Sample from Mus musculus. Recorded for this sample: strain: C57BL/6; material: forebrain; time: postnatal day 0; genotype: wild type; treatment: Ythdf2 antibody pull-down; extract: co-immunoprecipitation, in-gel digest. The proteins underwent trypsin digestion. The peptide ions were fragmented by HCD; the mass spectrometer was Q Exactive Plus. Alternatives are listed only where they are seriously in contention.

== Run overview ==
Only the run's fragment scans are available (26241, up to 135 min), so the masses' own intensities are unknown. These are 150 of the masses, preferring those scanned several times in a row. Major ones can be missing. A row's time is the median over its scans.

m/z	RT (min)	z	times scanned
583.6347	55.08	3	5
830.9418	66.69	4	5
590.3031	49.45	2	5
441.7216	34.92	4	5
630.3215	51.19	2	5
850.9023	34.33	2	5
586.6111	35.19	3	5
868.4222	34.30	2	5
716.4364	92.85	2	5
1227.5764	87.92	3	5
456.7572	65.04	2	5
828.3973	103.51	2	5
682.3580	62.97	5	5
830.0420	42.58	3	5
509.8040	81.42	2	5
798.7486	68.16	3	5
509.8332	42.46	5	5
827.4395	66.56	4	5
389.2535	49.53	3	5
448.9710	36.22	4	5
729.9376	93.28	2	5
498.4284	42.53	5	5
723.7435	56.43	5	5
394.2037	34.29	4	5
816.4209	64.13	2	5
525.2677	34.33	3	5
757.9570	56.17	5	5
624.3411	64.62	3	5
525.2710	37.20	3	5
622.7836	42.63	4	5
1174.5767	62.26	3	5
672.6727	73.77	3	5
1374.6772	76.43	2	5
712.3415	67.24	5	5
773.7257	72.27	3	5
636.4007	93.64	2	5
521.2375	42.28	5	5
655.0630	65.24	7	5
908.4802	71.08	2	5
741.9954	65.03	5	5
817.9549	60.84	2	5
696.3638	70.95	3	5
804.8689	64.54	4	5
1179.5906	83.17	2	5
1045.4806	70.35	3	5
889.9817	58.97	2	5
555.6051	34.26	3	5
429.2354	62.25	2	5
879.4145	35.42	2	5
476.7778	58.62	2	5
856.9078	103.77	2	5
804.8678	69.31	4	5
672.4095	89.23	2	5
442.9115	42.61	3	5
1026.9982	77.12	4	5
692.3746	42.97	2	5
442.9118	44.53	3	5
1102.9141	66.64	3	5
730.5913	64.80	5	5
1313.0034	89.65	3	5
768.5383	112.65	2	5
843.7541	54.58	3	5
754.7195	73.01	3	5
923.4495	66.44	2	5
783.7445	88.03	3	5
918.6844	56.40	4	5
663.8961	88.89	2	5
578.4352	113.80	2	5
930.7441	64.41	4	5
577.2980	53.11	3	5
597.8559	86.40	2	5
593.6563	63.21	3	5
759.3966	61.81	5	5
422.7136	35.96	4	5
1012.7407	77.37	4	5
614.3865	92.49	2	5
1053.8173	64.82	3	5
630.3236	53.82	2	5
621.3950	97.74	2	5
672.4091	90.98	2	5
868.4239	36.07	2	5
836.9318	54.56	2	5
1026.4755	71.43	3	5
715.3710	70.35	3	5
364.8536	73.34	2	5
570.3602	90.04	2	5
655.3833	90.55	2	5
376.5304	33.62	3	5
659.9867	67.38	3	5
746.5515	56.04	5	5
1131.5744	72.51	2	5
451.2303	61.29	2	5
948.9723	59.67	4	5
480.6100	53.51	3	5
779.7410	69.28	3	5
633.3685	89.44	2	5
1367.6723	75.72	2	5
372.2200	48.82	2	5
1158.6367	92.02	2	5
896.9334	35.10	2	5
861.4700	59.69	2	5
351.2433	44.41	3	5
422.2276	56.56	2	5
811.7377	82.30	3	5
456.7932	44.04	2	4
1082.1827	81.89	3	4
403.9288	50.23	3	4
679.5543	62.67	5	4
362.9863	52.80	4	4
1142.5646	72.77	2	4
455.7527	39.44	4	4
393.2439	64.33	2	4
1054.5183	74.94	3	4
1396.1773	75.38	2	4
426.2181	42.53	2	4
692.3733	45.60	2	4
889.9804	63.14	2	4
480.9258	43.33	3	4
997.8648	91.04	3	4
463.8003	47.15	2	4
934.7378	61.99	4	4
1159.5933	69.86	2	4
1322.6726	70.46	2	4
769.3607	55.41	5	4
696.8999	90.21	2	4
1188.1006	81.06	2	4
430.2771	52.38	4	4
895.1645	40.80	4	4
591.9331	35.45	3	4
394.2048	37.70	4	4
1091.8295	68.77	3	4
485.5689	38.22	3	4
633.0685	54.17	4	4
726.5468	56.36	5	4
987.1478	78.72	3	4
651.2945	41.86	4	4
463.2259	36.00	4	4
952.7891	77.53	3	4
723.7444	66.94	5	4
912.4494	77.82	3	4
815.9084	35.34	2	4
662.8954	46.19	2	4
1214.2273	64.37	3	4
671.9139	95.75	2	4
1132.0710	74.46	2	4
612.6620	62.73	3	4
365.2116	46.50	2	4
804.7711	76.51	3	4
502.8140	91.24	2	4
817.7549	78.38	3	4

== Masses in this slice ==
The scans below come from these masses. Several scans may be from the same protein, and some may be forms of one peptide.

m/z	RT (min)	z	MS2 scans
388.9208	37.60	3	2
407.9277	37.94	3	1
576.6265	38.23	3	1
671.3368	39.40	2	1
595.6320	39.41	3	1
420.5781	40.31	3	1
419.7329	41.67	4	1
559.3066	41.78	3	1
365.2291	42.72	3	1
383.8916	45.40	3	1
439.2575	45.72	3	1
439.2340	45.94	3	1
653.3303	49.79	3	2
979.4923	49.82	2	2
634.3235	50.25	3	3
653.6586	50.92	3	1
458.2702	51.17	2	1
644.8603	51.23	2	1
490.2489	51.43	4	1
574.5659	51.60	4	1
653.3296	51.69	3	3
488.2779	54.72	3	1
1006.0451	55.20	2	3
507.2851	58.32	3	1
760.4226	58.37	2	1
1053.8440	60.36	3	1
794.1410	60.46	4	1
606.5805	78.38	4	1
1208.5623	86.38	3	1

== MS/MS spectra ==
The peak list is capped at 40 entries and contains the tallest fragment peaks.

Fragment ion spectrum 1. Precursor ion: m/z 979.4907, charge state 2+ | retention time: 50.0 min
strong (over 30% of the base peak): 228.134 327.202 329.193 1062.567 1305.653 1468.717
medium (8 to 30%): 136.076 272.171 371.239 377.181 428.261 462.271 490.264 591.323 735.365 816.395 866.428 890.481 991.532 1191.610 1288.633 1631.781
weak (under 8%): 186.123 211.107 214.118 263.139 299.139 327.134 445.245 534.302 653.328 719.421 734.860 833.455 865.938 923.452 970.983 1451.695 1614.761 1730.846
First choice: INVYYNEATGNK[+57.0215]YVPR (70%)
From: Tubulin beta-2B chain (Tubb2b, Q9CWF2), if the peptide is right
Interpreted peaks: 136.076 -> imm. Y, 186.123 -> internal NV-CO, 211.107 -> b2-NH3, 214.118 -> internal NV, 228.134 -> b2, 263.139 -> internal VY, 272.171 -> y2, 299.139 -> internal YY-CO, 327.134 -> internal YY, 327.202 -> b3, 371.239 -> y3, 377.181 -> internal NVY, 462.271 -> a4, 490.264 -> b4, 534.302 -> y4, 653.328 -> b5, 719.421 -> y5, 734.860 -> y12++, 735.365 -> y12++ 13C, 816.395 -> y13++, 833.455 -> y6, 890.481 -> y7, 970.983 -> precursor-NH3++, 991.532 -> y8, 1062.567 -> y9, 1191.610 -> y10, 1288.633 -> y11-NH3, 1305.653 -> y11, 1451.695 -> y12-NH3, 1468.717 -> y12, 1614.761 -> y13-NH3, 1631.781 -> y13, 1730.846 -> y14

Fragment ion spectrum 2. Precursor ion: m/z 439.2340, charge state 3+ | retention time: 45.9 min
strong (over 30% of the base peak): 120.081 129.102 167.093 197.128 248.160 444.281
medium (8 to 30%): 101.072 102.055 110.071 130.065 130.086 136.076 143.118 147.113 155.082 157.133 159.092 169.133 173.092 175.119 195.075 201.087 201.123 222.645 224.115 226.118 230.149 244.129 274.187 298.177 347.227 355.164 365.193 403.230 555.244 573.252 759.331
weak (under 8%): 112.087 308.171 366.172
First choice: AEDKEWIPVTK (98%)
From: Small ribosomal subunit protein uS5 (Rps2, P25444)
Interpreted peaks: 102.055 -> imm. E, 129.102 -> y1-H2O, 130.086 -> y1-NH3, 147.113 -> y1, 159.092 -> imm. W, 173.092 -> a2, 201.087 -> b2, 222.645 -> y4++, 230.149 -> y2-H2O, 248.160 -> y2, 298.177 -> internal PVT, 347.227 -> y3, 444.281 -> y4, 555.244 -> b5-H2O, 573.252 -> b5, 759.331 -> b6

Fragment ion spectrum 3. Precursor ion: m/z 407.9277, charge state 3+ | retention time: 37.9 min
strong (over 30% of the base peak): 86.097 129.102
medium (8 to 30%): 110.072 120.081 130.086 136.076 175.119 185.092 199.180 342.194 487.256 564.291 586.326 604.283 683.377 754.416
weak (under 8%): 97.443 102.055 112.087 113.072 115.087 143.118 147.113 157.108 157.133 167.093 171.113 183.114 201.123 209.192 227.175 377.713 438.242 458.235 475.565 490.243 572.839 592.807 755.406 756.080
First choice: IKIIAPPE[+57.0215]RK (40%)
From: Actin, cytoplasmic 2 (Actg1, P63260) (or a close relative), if the peptide is right
Interpreted peaks: 86.097 -> imm. L/I, 112.087 -> imm. R-NH3, 129.102 -> y1-H2O, 130.086 -> y1-NH3, 147.113 -> y1, 342.194 -> y5++, 377.713 -> y6++, 586.326 -> y4, 683.377 -> y5, 754.416 -> y6

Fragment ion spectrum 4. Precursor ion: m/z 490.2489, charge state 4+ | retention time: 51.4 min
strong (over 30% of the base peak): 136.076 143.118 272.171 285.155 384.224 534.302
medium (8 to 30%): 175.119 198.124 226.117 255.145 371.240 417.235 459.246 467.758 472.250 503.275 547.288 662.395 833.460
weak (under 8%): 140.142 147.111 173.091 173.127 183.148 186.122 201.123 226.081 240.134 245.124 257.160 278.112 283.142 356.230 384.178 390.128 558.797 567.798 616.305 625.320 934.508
First choice: [+57.0215]-INVYYNEATGNKYVPR (75%)
From: Tubulin beta-2B chain (Tubb2b, Q9CWF2), if the peptide is right
Interpreted peaks: 136.076 -> imm. Y, 143.118 -> a1, 173.091 -> internal AT, 175.119 -> y1, 186.122 -> y3++, 255.145 -> y2-NH3, 257.160 -> a2, 272.171 -> y2, 278.112 -> internal YN, 285.155 -> b2, 356.230 -> a3, 371.240 -> y3, 384.224 -> b3, 417.235 -> y7++, 459.246 -> y8-NH3++, 467.758 -> y8++, 503.275 -> y9++, 534.302 -> y4, 547.288 -> b4, 558.797 -> y10-H2O++, 567.798 -> y10++, 616.305 -> y11-NH3++, 662.395 -> y5, 833.460 -> y7, 934.508 -> y8

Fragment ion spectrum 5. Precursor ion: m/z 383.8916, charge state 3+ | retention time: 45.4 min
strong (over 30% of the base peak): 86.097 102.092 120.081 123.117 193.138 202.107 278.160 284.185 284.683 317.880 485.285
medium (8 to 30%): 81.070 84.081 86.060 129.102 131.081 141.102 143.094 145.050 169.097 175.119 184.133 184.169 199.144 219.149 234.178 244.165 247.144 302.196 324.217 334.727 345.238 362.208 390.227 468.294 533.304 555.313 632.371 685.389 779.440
First choice: none found

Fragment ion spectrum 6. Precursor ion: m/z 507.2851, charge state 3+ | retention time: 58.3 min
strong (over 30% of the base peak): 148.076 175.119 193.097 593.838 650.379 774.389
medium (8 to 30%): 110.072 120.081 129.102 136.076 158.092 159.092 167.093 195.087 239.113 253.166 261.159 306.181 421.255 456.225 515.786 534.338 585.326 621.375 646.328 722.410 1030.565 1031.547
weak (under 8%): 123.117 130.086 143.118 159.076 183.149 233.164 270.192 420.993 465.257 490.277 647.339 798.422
First choice: [+57.0215]-YLRPPNTSLFVR (85%)
From: Serine/arginine-rich splicing factor 10 (Srsf10, Q9R0U0)
Interpreted peaks: 120.081 -> imm. F, 136.076 -> imm. Y, 158.092 -> y1-NH3, 175.119 -> y1, 193.097 -> a1, 233.164 -> internal LF-CO, 261.159 -> internal LF, 270.192 -> internal LR, 306.181 -> a2, 421.255 -> y3, 465.257 -> internal RPPN, 490.277 -> b3, 515.786 -> y9++, 534.338 -> y4, 585.326 -> y10-NH3++, 593.838 -> y10++, 621.375 -> y5, 650.379 -> y11++, 798.422 -> b6, 1030.565 -> y9

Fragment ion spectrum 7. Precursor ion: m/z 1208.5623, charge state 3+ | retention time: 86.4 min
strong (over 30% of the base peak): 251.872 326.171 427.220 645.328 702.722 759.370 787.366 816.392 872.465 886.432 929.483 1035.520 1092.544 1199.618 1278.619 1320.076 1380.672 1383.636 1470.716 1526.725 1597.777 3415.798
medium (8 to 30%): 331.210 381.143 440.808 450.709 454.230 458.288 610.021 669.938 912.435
First choice: no confident match

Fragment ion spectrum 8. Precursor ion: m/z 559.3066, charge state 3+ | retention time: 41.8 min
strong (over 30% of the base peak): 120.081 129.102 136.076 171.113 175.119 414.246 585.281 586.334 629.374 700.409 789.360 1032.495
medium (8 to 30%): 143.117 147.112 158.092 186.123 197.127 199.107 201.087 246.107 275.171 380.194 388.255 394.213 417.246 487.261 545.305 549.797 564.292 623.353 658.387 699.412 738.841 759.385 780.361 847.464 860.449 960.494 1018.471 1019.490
First choice: [+57.0215]-STGKGIVEFASKPAAR (30%)
From: Splicing factor, proline- and glutamine-rich (Sfpq, Q8VIJ6), if the peptide is right
Interpreted peaks: 120.081 -> imm. F, 158.092 -> y1-NH3, 175.119 -> y1, 246.107 -> b2, 414.246 -> y4, 586.334 -> y11-NH3++, 623.353 -> y12++, 629.374 -> y6, 700.409 -> b7, 847.464 -> y8

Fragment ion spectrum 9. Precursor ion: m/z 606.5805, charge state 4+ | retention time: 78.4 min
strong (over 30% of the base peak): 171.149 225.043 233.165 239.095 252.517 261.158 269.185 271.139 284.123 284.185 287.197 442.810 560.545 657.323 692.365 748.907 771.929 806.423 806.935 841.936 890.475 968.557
First choice: LFVGNLPADITEDEFKRLFAK (90%)
From: Splicing factor, proline- and glutamine-rich (Sfpq, Q8VIJ6)
Interpreted peaks: 233.165 -> a2, 261.158 -> b2, 271.139 -> internal VGN, 284.123 -> internal PAD, 692.365 -> y11++, 748.907 -> y12++, 806.423 -> y13++, 841.936 -> y14++, 890.475 -> y15++

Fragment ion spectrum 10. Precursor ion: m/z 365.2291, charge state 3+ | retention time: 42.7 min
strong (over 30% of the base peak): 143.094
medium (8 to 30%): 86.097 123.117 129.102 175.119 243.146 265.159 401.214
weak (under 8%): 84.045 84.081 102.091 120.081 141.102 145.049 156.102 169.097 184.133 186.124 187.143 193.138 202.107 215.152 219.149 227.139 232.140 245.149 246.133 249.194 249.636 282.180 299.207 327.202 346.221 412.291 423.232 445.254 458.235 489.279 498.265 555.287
First choice: [+57.0215]-IKIIAPPER (65%) / IK[+57.0215]IIAPPER (10%)
From: Actin, cytoplasmic 2 (Actg1, P63260) (or a close relative), if the peptide is right
Interpreted peaks, taking the likeliest candidate: 84.045 -> imm. E-H2O, 84.081 -> imm. K-NH3, 86.097 -> imm. L/I, 141.102 -> b2-H2O++, 175.119 -> y1, 249.636 -> y4++, 282.180 -> b2-NH3, 299.207 -> b2, 401.214 -> y3, 412.291 -> b3, 498.265 -> y4

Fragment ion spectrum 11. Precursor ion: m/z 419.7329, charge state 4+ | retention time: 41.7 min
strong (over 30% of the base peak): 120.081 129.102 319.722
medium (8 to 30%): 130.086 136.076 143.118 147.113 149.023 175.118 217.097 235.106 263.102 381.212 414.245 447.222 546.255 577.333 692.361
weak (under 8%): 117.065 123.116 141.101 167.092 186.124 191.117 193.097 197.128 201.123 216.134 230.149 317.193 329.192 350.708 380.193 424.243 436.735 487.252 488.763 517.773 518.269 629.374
First choice: [+57.0215]-STGKGIVEFASKPAAR (35%)
From: Splicing factor, proline- and glutamine-rich (Sfpq, Q8VIJ6), if the peptide is right
Interpreted peaks: 117.065 -> a1, 120.081 -> imm. F, 175.118 -> y1, 317.193 -> y3, 414.245 -> y4, 424.243 -> y8++, 447.222 -> internal VEFA, 488.763 -> b9++, 629.374 -> y6

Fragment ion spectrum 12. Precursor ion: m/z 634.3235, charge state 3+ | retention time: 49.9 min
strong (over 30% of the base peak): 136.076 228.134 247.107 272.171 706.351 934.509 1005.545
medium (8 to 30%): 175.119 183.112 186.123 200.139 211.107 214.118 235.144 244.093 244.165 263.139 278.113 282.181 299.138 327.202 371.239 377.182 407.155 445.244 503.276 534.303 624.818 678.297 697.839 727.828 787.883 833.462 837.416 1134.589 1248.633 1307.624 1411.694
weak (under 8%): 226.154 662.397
First choice: INVYYNEATGNKYVPR (99%)
From: Tubulin beta-2B chain (Tubb2b, Q9CWF2)
Interpreted peaks: 136.076 -> imm. Y, 175.119 -> y1, 186.123 -> y3++, 200.139 -> a2, 211.107 -> b2-NH3, 214.118 -> internal NV, 228.134 -> b2, 235.144 -> internal VY-CO, 244.093 -> internal NE, 263.139 -> internal VY, 272.171 -> y2, 278.113 -> internal YN, 327.202 -> b3, 371.239 -> y3, 377.182 -> internal NVY, 407.155 -> internal YNE, 503.276 -> y9++, 534.303 -> y4, 624.818 -> y11++, 662.397 -> y5, 697.839 -> y12-NH3++, 706.351 -> y12++, 787.883 -> y13++, 833.462 -> y7, 837.416 -> y14++, 934.509 -> y8, 1005.545 -> y9, 1134.589 -> y10, 1248.633 -> y11, 1411.694 -> y12

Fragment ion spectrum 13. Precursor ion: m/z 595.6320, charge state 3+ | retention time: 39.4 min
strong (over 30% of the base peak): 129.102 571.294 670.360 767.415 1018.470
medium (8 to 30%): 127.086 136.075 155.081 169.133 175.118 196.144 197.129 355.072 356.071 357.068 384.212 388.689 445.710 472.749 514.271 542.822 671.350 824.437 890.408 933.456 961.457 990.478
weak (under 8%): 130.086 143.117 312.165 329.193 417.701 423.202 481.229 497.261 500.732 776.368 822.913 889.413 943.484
First choice: [+57.0215]-TERFGQGGAGPVGGQGPR (50%) / TE[+57.0215]RFGQGGAGPVGGQGPR (15%)
From: Splicing factor, proline- and glutamine-rich (Sfpq, Q8VIJ6), if the peptide is right
Interpreted peaks, taking the likeliest candidate: 127.086 -> internal GP-CO, 155.081 -> internal GP, 169.133 -> internal PV-CO, 175.118 -> y1, 197.129 -> internal PV, 312.165 -> y3-NH3, 329.193 -> y3, 384.212 -> y8++, 388.689 -> b6++, 445.710 -> b8++, 481.229 -> b9++, 500.732 -> b10-H2O++, 514.271 -> y5, 571.294 -> y6, 670.360 -> y7, 767.415 -> y8, 776.368 -> b6, 824.437 -> y9, 890.408 -> b8, 933.456 -> a9, 961.457 -> b9, 990.478 -> a10, 1018.470 -> b10

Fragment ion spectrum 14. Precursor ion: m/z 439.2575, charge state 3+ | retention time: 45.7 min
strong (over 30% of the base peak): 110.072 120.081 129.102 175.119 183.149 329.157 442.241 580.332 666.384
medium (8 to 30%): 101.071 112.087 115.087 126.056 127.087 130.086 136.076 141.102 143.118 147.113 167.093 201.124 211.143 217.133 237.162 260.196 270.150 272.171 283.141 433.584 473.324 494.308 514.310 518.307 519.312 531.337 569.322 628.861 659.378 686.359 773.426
First choice: RGDLPFVVTRR (99%)
From: Myosin-9 (Myh9, Q8VDD5)
Interpreted peaks: 112.087 -> imm. R-NH3, 120.081 -> imm. F, 175.119 -> y1, 183.149 -> internal LP-CO, 201.124 -> internal VT, 211.143 -> internal LP, 270.150 -> b5++, 329.157 -> b3, 433.584 -> precursor-NH3+++, 442.241 -> b4, 494.308 -> y8++, 514.310 -> y4-NH3, 531.337 -> y4, 580.332 -> y10++, 686.359 -> b6

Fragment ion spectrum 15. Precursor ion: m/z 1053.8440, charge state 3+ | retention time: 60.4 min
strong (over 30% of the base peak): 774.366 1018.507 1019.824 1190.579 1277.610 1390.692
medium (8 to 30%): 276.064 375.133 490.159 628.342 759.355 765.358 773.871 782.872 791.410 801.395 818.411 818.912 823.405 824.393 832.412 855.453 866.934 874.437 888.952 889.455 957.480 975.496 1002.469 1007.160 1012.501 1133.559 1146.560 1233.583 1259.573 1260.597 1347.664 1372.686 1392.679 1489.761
First choice: C[+57.0215]DVDIRKDLYANTVLSGGTTMYPDIADR (90%)
From: a variant or close relative of Actin, cytoplasmic 2 (Actg1, P63260)
Interpreted peaks: 276.064 -> b2, 375.133 -> b3, 490.159 -> b4, 759.355 -> b6, 773.871 -> b13-H2O++, 774.366 -> b13-NH3++, 782.872 -> b13++, 823.405 -> b14-H2O++, 832.412 -> b14++, 888.952 -> b15++, 889.455 -> b15++ 13C, 1002.469 -> b8, 1260.597 -> b10-H2O, 1277.610 -> b23-NH3++

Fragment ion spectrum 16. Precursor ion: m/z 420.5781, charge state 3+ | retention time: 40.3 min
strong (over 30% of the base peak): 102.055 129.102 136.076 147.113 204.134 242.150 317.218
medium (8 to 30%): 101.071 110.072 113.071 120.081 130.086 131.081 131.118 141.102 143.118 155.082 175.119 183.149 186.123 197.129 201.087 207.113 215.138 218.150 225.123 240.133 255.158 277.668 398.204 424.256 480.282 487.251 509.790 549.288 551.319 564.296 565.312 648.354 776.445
First choice: LQLEKVTTEAK (99%)
From: Myosin-9 (Myh9, Q8VDD5) (or a close relative)
Interpreted peaks: 101.071 -> imm. Q, 102.055 -> imm. E, 129.102 -> y1-H2O, 130.086 -> y1-NH3, 147.113 -> y1, 218.150 -> y2, 225.123 -> b2-NH3, 242.150 -> b2, 509.790 -> y9++, 549.288 -> y5, 565.312 -> y10-NH3++, 648.354 -> y6, 776.445 -> y7

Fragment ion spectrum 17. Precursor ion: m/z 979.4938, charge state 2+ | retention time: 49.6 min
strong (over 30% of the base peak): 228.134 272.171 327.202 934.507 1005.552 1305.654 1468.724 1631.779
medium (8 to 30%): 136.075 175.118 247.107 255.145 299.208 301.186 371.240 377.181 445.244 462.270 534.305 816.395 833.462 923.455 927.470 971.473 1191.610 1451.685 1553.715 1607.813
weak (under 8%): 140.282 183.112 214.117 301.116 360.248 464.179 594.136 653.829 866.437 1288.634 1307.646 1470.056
Relative to scan 12, the neutral mass is about 57.02 Da heavier. The peaks in common include that scan's b3, y1, y2, y3, y4, y7, y8 and y9. Moved by the same mass, divided by the ion's charge: scan 12's y10 to 1191.610, y11 to 1305.654, y12 to 1468.724, y13++ to 816.395.
First choice: INVYYNE[+57.0215]ATGNKYVPR (90%)
From: Tubulin beta-2B chain (Tubb2b, Q9CWF2)
Interpreted peaks: 136.075 -> imm. Y, 175.118 -> y1, 214.117 -> internal NV, 228.134 -> b2, 255.145 -> y2-NH3, 272.171 -> y2, 299.208 -> a3, 301.116 -> internal NE[+57.0215], 327.202 -> b3, 371.240 -> y3, 377.181 -> internal NVY, 464.179 -> internal YNE[+57.0215], 534.305 -> y4, 816.395 -> y13++, 833.462 -> y7, 934.507 -> y8, 1005.552 -> y9, 1191.610 -> y10, 1288.634 -> y11-NH3, 1305.654 -> y11, 1451.685 -> y12-NH3, 1468.724 -> y12, 1631.779 -> y13

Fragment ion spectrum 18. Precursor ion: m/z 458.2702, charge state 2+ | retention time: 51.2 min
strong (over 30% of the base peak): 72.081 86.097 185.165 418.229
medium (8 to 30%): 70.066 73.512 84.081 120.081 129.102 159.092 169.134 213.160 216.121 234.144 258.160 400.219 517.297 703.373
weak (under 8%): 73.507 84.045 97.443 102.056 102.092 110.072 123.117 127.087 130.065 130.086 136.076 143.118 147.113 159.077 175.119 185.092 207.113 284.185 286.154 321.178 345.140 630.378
First choice: LVWVPSSK (99%)
From: Myosin-9 (Myh9, Q8VDD5)
Interpreted peaks: 70.066 -> imm. P, 72.081 -> imm. V, 84.081 -> imm. K-NH3, 86.097 -> imm. L/I, 129.102 -> y1-H2O, 130.086 -> y1-NH3, 147.113 -> y1, 159.092 -> imm. W, 185.092 -> internal PS, 185.165 -> a2, 213.160 -> b2, 234.144 -> y2, 258.160 -> internal VW-CO, 286.154 -> internal VW, 321.178 -> y3, 400.219 -> y4-H2O, 418.229 -> y4, 517.297 -> y5, 703.373 -> y6

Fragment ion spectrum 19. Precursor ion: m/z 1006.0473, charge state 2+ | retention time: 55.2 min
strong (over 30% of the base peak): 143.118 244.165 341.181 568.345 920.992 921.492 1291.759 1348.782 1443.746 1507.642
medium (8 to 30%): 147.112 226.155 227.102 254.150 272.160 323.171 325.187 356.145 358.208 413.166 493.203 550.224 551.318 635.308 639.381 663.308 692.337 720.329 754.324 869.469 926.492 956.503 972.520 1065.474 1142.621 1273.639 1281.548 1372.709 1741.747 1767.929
First choice: VAPEEH[+57.0215]PVLLTEAPLNPK (25%) / VAPE[+57.0215]EHPVLLTEAPLNPK (20%) / VAPEE[+57.0215]HPVLLTEAPLNPK (20%)
From: Actin, cytoplasmic 2 (Actg1, P63260) (or a close relative), if the peptide is right
Interpreted peaks, taking the likeliest candidate: 143.118 -> a2, 147.112 -> y1, 226.155 -> y2-H2O, 227.102 -> internal PE, 244.165 -> y2, 325.187 -> internal PLN, 341.181 -> y3-NH3, 356.145 -> internal PEE, 358.208 -> y3, 550.224 -> internal PEEH[+57.0215], 551.318 -> y5-NH3, 568.345 -> y5, 639.381 -> y6, 692.337 -> a6, 720.329 -> b6, 869.469 -> y8, 920.992 -> y16++, 921.492 -> y16++ 13C, 956.503 -> y17++, 1142.621 -> b10, 1291.759 -> y12, 1372.709 -> b12, 1443.746 -> b13, 1767.929 -> b16

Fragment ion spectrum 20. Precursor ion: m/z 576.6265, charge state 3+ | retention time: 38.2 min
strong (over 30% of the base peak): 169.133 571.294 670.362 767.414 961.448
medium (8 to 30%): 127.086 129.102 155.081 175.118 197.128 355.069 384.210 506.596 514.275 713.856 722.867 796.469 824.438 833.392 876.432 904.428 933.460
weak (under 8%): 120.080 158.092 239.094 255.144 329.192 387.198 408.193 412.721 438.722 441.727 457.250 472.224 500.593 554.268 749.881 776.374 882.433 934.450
First choice: TERFGQGGAGPVGGQGPR (99%)
From: Splicing factor, proline- and glutamine-rich (Sfpq, Q8VIJ6)
Interpreted peaks: 120.080 -> imm. F, 127.086 -> internal GP-CO, 155.081 -> internal GP, 158.092 -> y1-NH3, 169.133 -> internal PV-CO, 175.118 -> y1, 197.128 -> internal PV, 255.144 -> y2-NH3, 329.192 -> y3, 384.210 -> y8++, 387.198 -> b3, 408.193 -> b8-H2O++, 412.721 -> y9++, 457.250 -> y4, 472.224 -> b10-H2O++, 514.275 -> y5, 554.268 -> y6-NH3, 571.294 -> y6, 670.362 -> y7, 767.414 -> y8, 776.374 -> b7, 824.438 -> y9, 833.392 -> b8, 876.432 -> a9, 904.428 -> b9, 961.448 -> b10

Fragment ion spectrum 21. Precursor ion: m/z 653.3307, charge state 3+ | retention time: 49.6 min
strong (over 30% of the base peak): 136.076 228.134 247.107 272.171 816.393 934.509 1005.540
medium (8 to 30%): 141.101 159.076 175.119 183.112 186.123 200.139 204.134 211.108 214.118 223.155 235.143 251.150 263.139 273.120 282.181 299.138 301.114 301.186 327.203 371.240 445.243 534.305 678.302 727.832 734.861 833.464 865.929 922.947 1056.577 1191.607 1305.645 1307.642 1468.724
The same neutral mass as scan 17, in a different charge state and at about the same time. Shared peaks include that scan's y4, y7, y8, y9, y10, y11, y12 and y13++.
First choice: INVYYNE[+57.0215]ATGNKYVPR (90%)
From: Tubulin beta-2B chain (Tubb2b, Q9CWF2)
Interpreted peaks: 136.076 -> imm. Y, 159.076 -> internal TG, 175.119 -> y1, 186.123 -> y3++, 200.139 -> a2, 211.108 -> b2-NH3, 214.118 -> internal NV, 228.134 -> b2, 235.143 -> internal VY-CO, 263.139 -> internal VY, 272.171 -> y2, 273.120 -> internal TGN, 301.114 -> internal NE[+57.0215], 327.203 -> b3, 371.240 -> y3, 534.305 -> y4, 734.861 -> y12++, 816.393 -> y13++, 833.464 -> y7, 865.929 -> y14++, 922.947 -> y15++, 934.509 -> y8, 1005.540 -> y9, 1191.607 -> y10, 1305.645 -> y11, 1468.724 -> y12

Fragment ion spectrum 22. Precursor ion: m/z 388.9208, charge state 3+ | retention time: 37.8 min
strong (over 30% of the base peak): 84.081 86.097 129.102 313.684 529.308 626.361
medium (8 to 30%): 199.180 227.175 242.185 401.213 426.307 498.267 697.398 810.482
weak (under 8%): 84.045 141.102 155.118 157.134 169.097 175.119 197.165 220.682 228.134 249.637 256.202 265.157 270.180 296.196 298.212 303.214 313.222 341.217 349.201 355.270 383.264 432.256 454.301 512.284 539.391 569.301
First choice: IKIIAPPERK (99%)
From: Actin, cytoplasmic 2 (Actg1, P63260) (or a close relative)
Interpreted peaks: 84.045 -> imm. E-H2O, 84.081 -> imm. K-NH3, 86.097 -> imm. L/I, 129.102 -> y1-H2O, 141.102 -> internal AP-CO, 169.097 -> internal AP, 199.180 -> internal II-CO, 227.175 -> internal II, 242.185 -> b2, 265.157 -> y4++, 298.212 -> internal IIA, 303.214 -> y2, 313.684 -> y5++, 349.201 -> y6++, 355.270 -> b3, 426.307 -> internal KIIA, 432.256 -> y3, 512.284 -> y4-NH3, 529.308 -> y4, 539.391 -> b5, 626.361 -> y5, 697.398 -> y6, 810.482 -> y7

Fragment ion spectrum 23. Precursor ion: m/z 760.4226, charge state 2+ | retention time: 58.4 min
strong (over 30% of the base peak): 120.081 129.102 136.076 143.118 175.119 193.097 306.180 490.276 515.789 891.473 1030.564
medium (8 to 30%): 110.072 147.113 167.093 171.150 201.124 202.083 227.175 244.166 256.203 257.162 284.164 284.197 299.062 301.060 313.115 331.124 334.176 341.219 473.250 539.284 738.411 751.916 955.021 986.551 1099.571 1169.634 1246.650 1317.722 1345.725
First choice: [+57.0215]-YLRPPNTSLFVR (35%)
From: Serine/arginine-rich splicing factor 10 (Srsf10, Q9R0U0), if the peptide is right
Interpreted peaks: 120.081 -> imm. F, 136.076 -> imm. Y, 175.119 -> y1, 193.097 -> a1, 201.124 -> internal SL, 257.162 -> y2-NH3, 306.180 -> a2, 334.176 -> b2, 473.250 -> b3-NH3, 490.276 -> b3, 515.789 -> y9++, 751.916 -> precursor-NH3++, 1030.564 -> y9, 1169.634 -> y10-NH3, 1246.650 -> b10, 1317.722 -> a11, 1345.725 -> b11

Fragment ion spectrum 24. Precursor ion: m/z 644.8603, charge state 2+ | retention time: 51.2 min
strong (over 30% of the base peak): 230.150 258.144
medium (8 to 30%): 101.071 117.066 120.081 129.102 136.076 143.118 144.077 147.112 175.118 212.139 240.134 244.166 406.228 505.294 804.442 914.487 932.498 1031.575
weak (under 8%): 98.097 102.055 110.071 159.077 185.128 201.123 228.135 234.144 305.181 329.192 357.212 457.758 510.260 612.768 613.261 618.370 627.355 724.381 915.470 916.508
First choice: [+57.0215]-SLVQGELVTASK (65%)
From: Alpha-adducin (Add1, Q9QYC0), if the peptide is right
Interpreted peaks: 101.071 -> imm. Q, 102.055 -> imm. E, 117.066 -> a1, 129.102 -> y1-H2O, 147.112 -> y1, 159.077 -> internal AS, 201.123 -> internal VT, 228.135 -> internal VQ, 230.150 -> a2, 234.144 -> y2, 240.134 -> b2-H2O, 258.144 -> b2, 305.181 -> y3, 357.212 -> b3, 406.228 -> y4, 505.294 -> y5, 804.442 -> y8, 914.487 -> y9-H2O, 915.470 -> y9-NH3, 932.498 -> y9, 1031.575 -> y10

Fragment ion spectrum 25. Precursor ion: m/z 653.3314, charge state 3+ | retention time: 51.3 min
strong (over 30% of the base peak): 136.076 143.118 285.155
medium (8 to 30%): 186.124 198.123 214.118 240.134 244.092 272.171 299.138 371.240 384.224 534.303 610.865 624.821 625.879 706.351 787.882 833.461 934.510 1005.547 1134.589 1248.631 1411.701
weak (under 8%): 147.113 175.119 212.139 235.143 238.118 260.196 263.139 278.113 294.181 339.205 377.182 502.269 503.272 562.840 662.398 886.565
The same neutral mass as scan 17, at another charge, but 2 min later. A modification may sit on another residue here, which would move the fragments between the two sites. Recurring here: that scan's y1, y2, y3, y4, y7, y8 and y9.
First choice: [+57.0215]-INVYYNEATGNKYVPR (70%)
From: Tubulin beta-2B chain (Tubb2b, Q9CWF2), if the peptide is right
Interpreted peaks: 136.076 -> imm. Y, 143.118 -> a1, 175.119 -> y1, 186.124 -> y3++, 214.118 -> internal NV, 235.143 -> internal VY-CO, 244.092 -> internal NE, 263.139 -> internal VY, 272.171 -> y2, 278.113 -> internal YN, 285.155 -> b2, 371.240 -> y3, 377.182 -> internal NVY, 384.224 -> b3, 503.272 -> y9++, 534.303 -> y4, 624.821 -> y11++, 662.398 -> y5, 706.351 -> y12++, 787.882 -> y13++, 833.461 -> y7, 934.510 -> y8, 1005.547 -> y9, 1134.589 -> y10, 1248.631 -> y11, 1411.701 -> y12

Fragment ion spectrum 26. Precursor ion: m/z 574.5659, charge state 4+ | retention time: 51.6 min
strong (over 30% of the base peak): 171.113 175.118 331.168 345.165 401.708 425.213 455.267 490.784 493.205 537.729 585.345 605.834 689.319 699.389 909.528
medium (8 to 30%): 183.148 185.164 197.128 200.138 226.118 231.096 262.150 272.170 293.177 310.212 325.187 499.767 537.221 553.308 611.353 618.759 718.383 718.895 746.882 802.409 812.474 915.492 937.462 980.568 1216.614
First choice: VAPEEHPVLLTEAPLNPKANR (90%)
From: Actin, cytoplasmic 2 (Actg1, P63260) (or a close relative)
Interpreted peaks: 171.113 -> b2, 175.118 -> y1, 197.128 -> internal PV, 200.138 -> internal KA, 231.096 -> internal TE, 293.177 -> y5++, 310.212 -> internal PVL, 325.187 -> internal PLN, 455.267 -> y8++, 490.784 -> y9++, 493.205 -> internal PEEH, 585.345 -> y5, 605.834 -> y11++, 699.389 -> y6, 812.474 -> y7, 909.528 -> y8, 980.568 -> y9

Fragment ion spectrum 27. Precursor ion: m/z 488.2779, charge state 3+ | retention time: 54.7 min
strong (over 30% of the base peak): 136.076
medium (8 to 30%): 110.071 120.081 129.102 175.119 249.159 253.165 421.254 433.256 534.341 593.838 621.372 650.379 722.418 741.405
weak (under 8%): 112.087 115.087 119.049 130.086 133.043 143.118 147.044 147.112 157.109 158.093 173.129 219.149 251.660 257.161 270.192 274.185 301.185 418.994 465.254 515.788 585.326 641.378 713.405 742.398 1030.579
Relative to scan 6, the neutral mass is about 57.02 Da lighter. Recurring here: scan 6's y1, y3, y4, y5, y9++, y10++ and y11++. Shifted by that mass: scan 6's b3 to 433.256, b6 to 741.405.
First choice: YLRPPNTSLFVR (99%)
From: Serine/arginine-rich splicing factor 10 (Srsf10, Q9R0U0)
Interpreted peaks: 112.087 -> imm. R-NH3, 120.081 -> imm. F, 136.076 -> imm. Y, 157.109 -> y1-H2O, 158.093 -> y1-NH3, 175.119 -> y1, 249.159 -> a2, 257.161 -> y2-NH3, 270.192 -> internal LR, 274.185 -> y2, 421.254 -> y3, 433.256 -> b3, 465.254 -> internal RPPN, 515.788 -> y9++, 534.341 -> y4, 585.326 -> y10-NH3++, 593.838 -> y10++, 621.372 -> y5, 641.378 -> y11-H2O++, 650.379 -> y11++, 713.405 -> a6, 722.418 -> y6, 741.405 -> b6

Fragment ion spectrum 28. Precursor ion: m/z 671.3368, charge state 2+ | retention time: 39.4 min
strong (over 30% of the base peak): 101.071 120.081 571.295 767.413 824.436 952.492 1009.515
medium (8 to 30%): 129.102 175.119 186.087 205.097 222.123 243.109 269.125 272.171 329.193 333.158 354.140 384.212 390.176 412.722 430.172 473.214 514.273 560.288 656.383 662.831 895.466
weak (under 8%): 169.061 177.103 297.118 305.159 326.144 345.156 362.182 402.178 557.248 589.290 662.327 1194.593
Relative to scan 20, the neutral mass is about 386.20 Da lighter. Shared peaks include that scan's y1, y3, y5, y6, y8, y8++, y9 and y9++. Shifted by that mass: that scan's b7 to 390.176 (b4 here).
First choice: FGQGGAGPVGGQGPR (99%)
From: Splicing factor, proline- and glutamine-rich (Sfpq, Q8VIJ6)
Interpreted peaks: 101.071 -> imm. Q, 120.081 -> imm. F, 175.119 -> y1, 177.103 -> a2, 186.087 -> internal GQ, 205.097 -> b2, 243.109 -> internal GQG, 272.171 -> y2, 305.159 -> a3, 329.193 -> y3, 333.158 -> b3, 362.182 -> a4, 384.212 -> y8++, 390.176 -> b4, 412.722 -> y9++, 430.172 -> b5-NH3, 514.273 -> y5, 557.248 -> b7-H2O, 571.295 -> y6, 589.290 -> y14-NH3++, 662.327 -> precursor-H2O++, 662.831 -> precursor-NH3++, 767.413 -> y8, 824.436 -> y9, 895.466 -> y10, 952.492 -> y11, 1009.515 -> y12, 1194.593 -> y14

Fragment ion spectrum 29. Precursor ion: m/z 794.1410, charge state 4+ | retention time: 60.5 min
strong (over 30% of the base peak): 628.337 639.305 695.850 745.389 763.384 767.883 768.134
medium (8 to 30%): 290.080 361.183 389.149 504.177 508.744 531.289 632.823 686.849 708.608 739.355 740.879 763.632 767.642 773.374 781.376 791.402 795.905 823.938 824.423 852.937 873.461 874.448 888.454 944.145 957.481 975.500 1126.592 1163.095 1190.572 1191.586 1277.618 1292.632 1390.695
First choice: no confident match

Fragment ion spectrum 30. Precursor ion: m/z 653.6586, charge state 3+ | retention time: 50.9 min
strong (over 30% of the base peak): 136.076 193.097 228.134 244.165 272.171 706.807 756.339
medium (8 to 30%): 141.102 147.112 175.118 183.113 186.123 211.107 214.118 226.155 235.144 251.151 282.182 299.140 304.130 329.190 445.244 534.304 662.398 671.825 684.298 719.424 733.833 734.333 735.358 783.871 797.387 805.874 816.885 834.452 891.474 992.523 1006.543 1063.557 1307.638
Compared with scan 17, this peptide measures about 0.98 Da heavier. Recurring here: that scan's b2, y1, y2 and y4. Moved by the same mass, divided by the ion's charge: scan 17's y7 to 834.452 (y6 here), y13++ to 816.885.
First choice: INVYYNEATGNK[+58.0055]YVPR (50%)
From: Tubulin beta-2B chain (Tubb2b, Q9CWF2), if the peptide is right
Interpreted peaks: 136.076 -> imm. Y, 175.118 -> y1, 186.123 -> y3++, 211.107 -> b2-NH3, 228.134 -> b2, 272.171 -> y2, 534.304 -> y4, 735.358 -> y12++, 816.885 -> y13++, 834.452 -> y6, 891.474 -> y7, 992.523 -> y8, 1063.557 -> y9

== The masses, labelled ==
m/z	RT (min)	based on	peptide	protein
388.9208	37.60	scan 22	IKIIAPPERK	Actg1 (or a close relative)
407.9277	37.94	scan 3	IKIIAPPE[+57.0215]RK (only a guess)	Actg1 (or a close relative), if the peptide is right
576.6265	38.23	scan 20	TERFGQGGAGPVGGQGPR	Sfpq
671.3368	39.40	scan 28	FGQGGAGPVGGQGPR	Sfpq
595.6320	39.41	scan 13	[+57.0215]-TERFGQGGAGPVGGQGPR (uncertain)	Sfpq, if the peptide is right
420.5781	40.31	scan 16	LQLEKVTTEAK	Myh9 (or a close relative)
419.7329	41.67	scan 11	[+57.0215]-STGKGIVEFASKPAAR (only a guess)	Sfpq, if the peptide is right
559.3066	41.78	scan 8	[+57.0215]-STGKGIVEFASKPAAR (only a guess)	Sfpq, if the peptide is right
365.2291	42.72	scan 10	[+57.0215]-IKIIAPPER (uncertain)	Actg1 (or a close relative), if the peptide is right
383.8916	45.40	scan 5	not assigned	-
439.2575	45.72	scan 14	RGDLPFVVTRR	Myh9
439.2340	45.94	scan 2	AEDKEWIPVTK	Rps2
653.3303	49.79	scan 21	INVYYNE[+57.0215]ATGNKYVPR	Tubb2b
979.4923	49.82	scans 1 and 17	INVYYNE[+57.0215]ATGNKYVPR	Tubb2b
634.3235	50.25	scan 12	INVYYNEATGNKYVPR	Tubb2b
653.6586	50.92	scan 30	INVYYNEATGNK[+58.0055]YVPR (uncertain)	Tubb2b, if the peptide is right
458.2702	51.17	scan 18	LVWVPSSK	Myh9
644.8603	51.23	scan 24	[+57.0215]-SLVQGELVTASK (uncertain)	Add1, if the peptide is right
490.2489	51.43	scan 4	[+57.0215]-INVYYNEATGNKYVPR (uncertain)	Tubb2b, if the peptide is right
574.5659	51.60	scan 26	VAPEEHPVLLTEAPLNPKANR	Actg1 (or a close relative)
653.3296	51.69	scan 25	[+57.0215]-INVYYNEATGNKYVPR (uncertain)	Tubb2b, if the peptide is right
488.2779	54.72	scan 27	YLRPPNTSLFVR	Srsf10
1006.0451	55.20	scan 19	VAPEEH[+57.0215]PVLLTEAPLNPK (only a guess)	Actg1 (or a close relative), if the peptide is right
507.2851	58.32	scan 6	[+57.0215]-YLRPPNTSLFVR	Srsf10
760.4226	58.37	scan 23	[+57.0215]-YLRPPNTSLFVR (only a guess)	Srsf10, if the peptide is right
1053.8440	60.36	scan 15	C[+57.0215]DVDIRKDLYANTVLSGGTTMYPDIADR	a variant or close relative of Actg1
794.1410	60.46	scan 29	not assigned	-
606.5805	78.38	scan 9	LFVGNLPADITEDEFKRLFAK	Sfpq
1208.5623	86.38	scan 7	not assigned	-

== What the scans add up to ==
- Scans 9, 20 and 28: 3 peptides of Splicing factor, proline- and glutamine-rich (Sfpq, Q8VIJ6). These scans cover residues 291-311 and 656-673 of its 699 residues. Scans 8, 11 and 13 may belong here too.
- Scans 14, 16 and 18: 3 peptides of Myosin-9 (Myh9, Q8VDD5). These scans cover residues 31-38, 962-972 and 1923-1933 of its 1960 residues. 1 of the peptides could also come from a close relative.
- Scans 15, 22 and 26: 3 peptides of Actin, cytoplasmic 2 (Actg1, P63260) or of its close relatives. Scans 3, 10 and 19 may belong here too.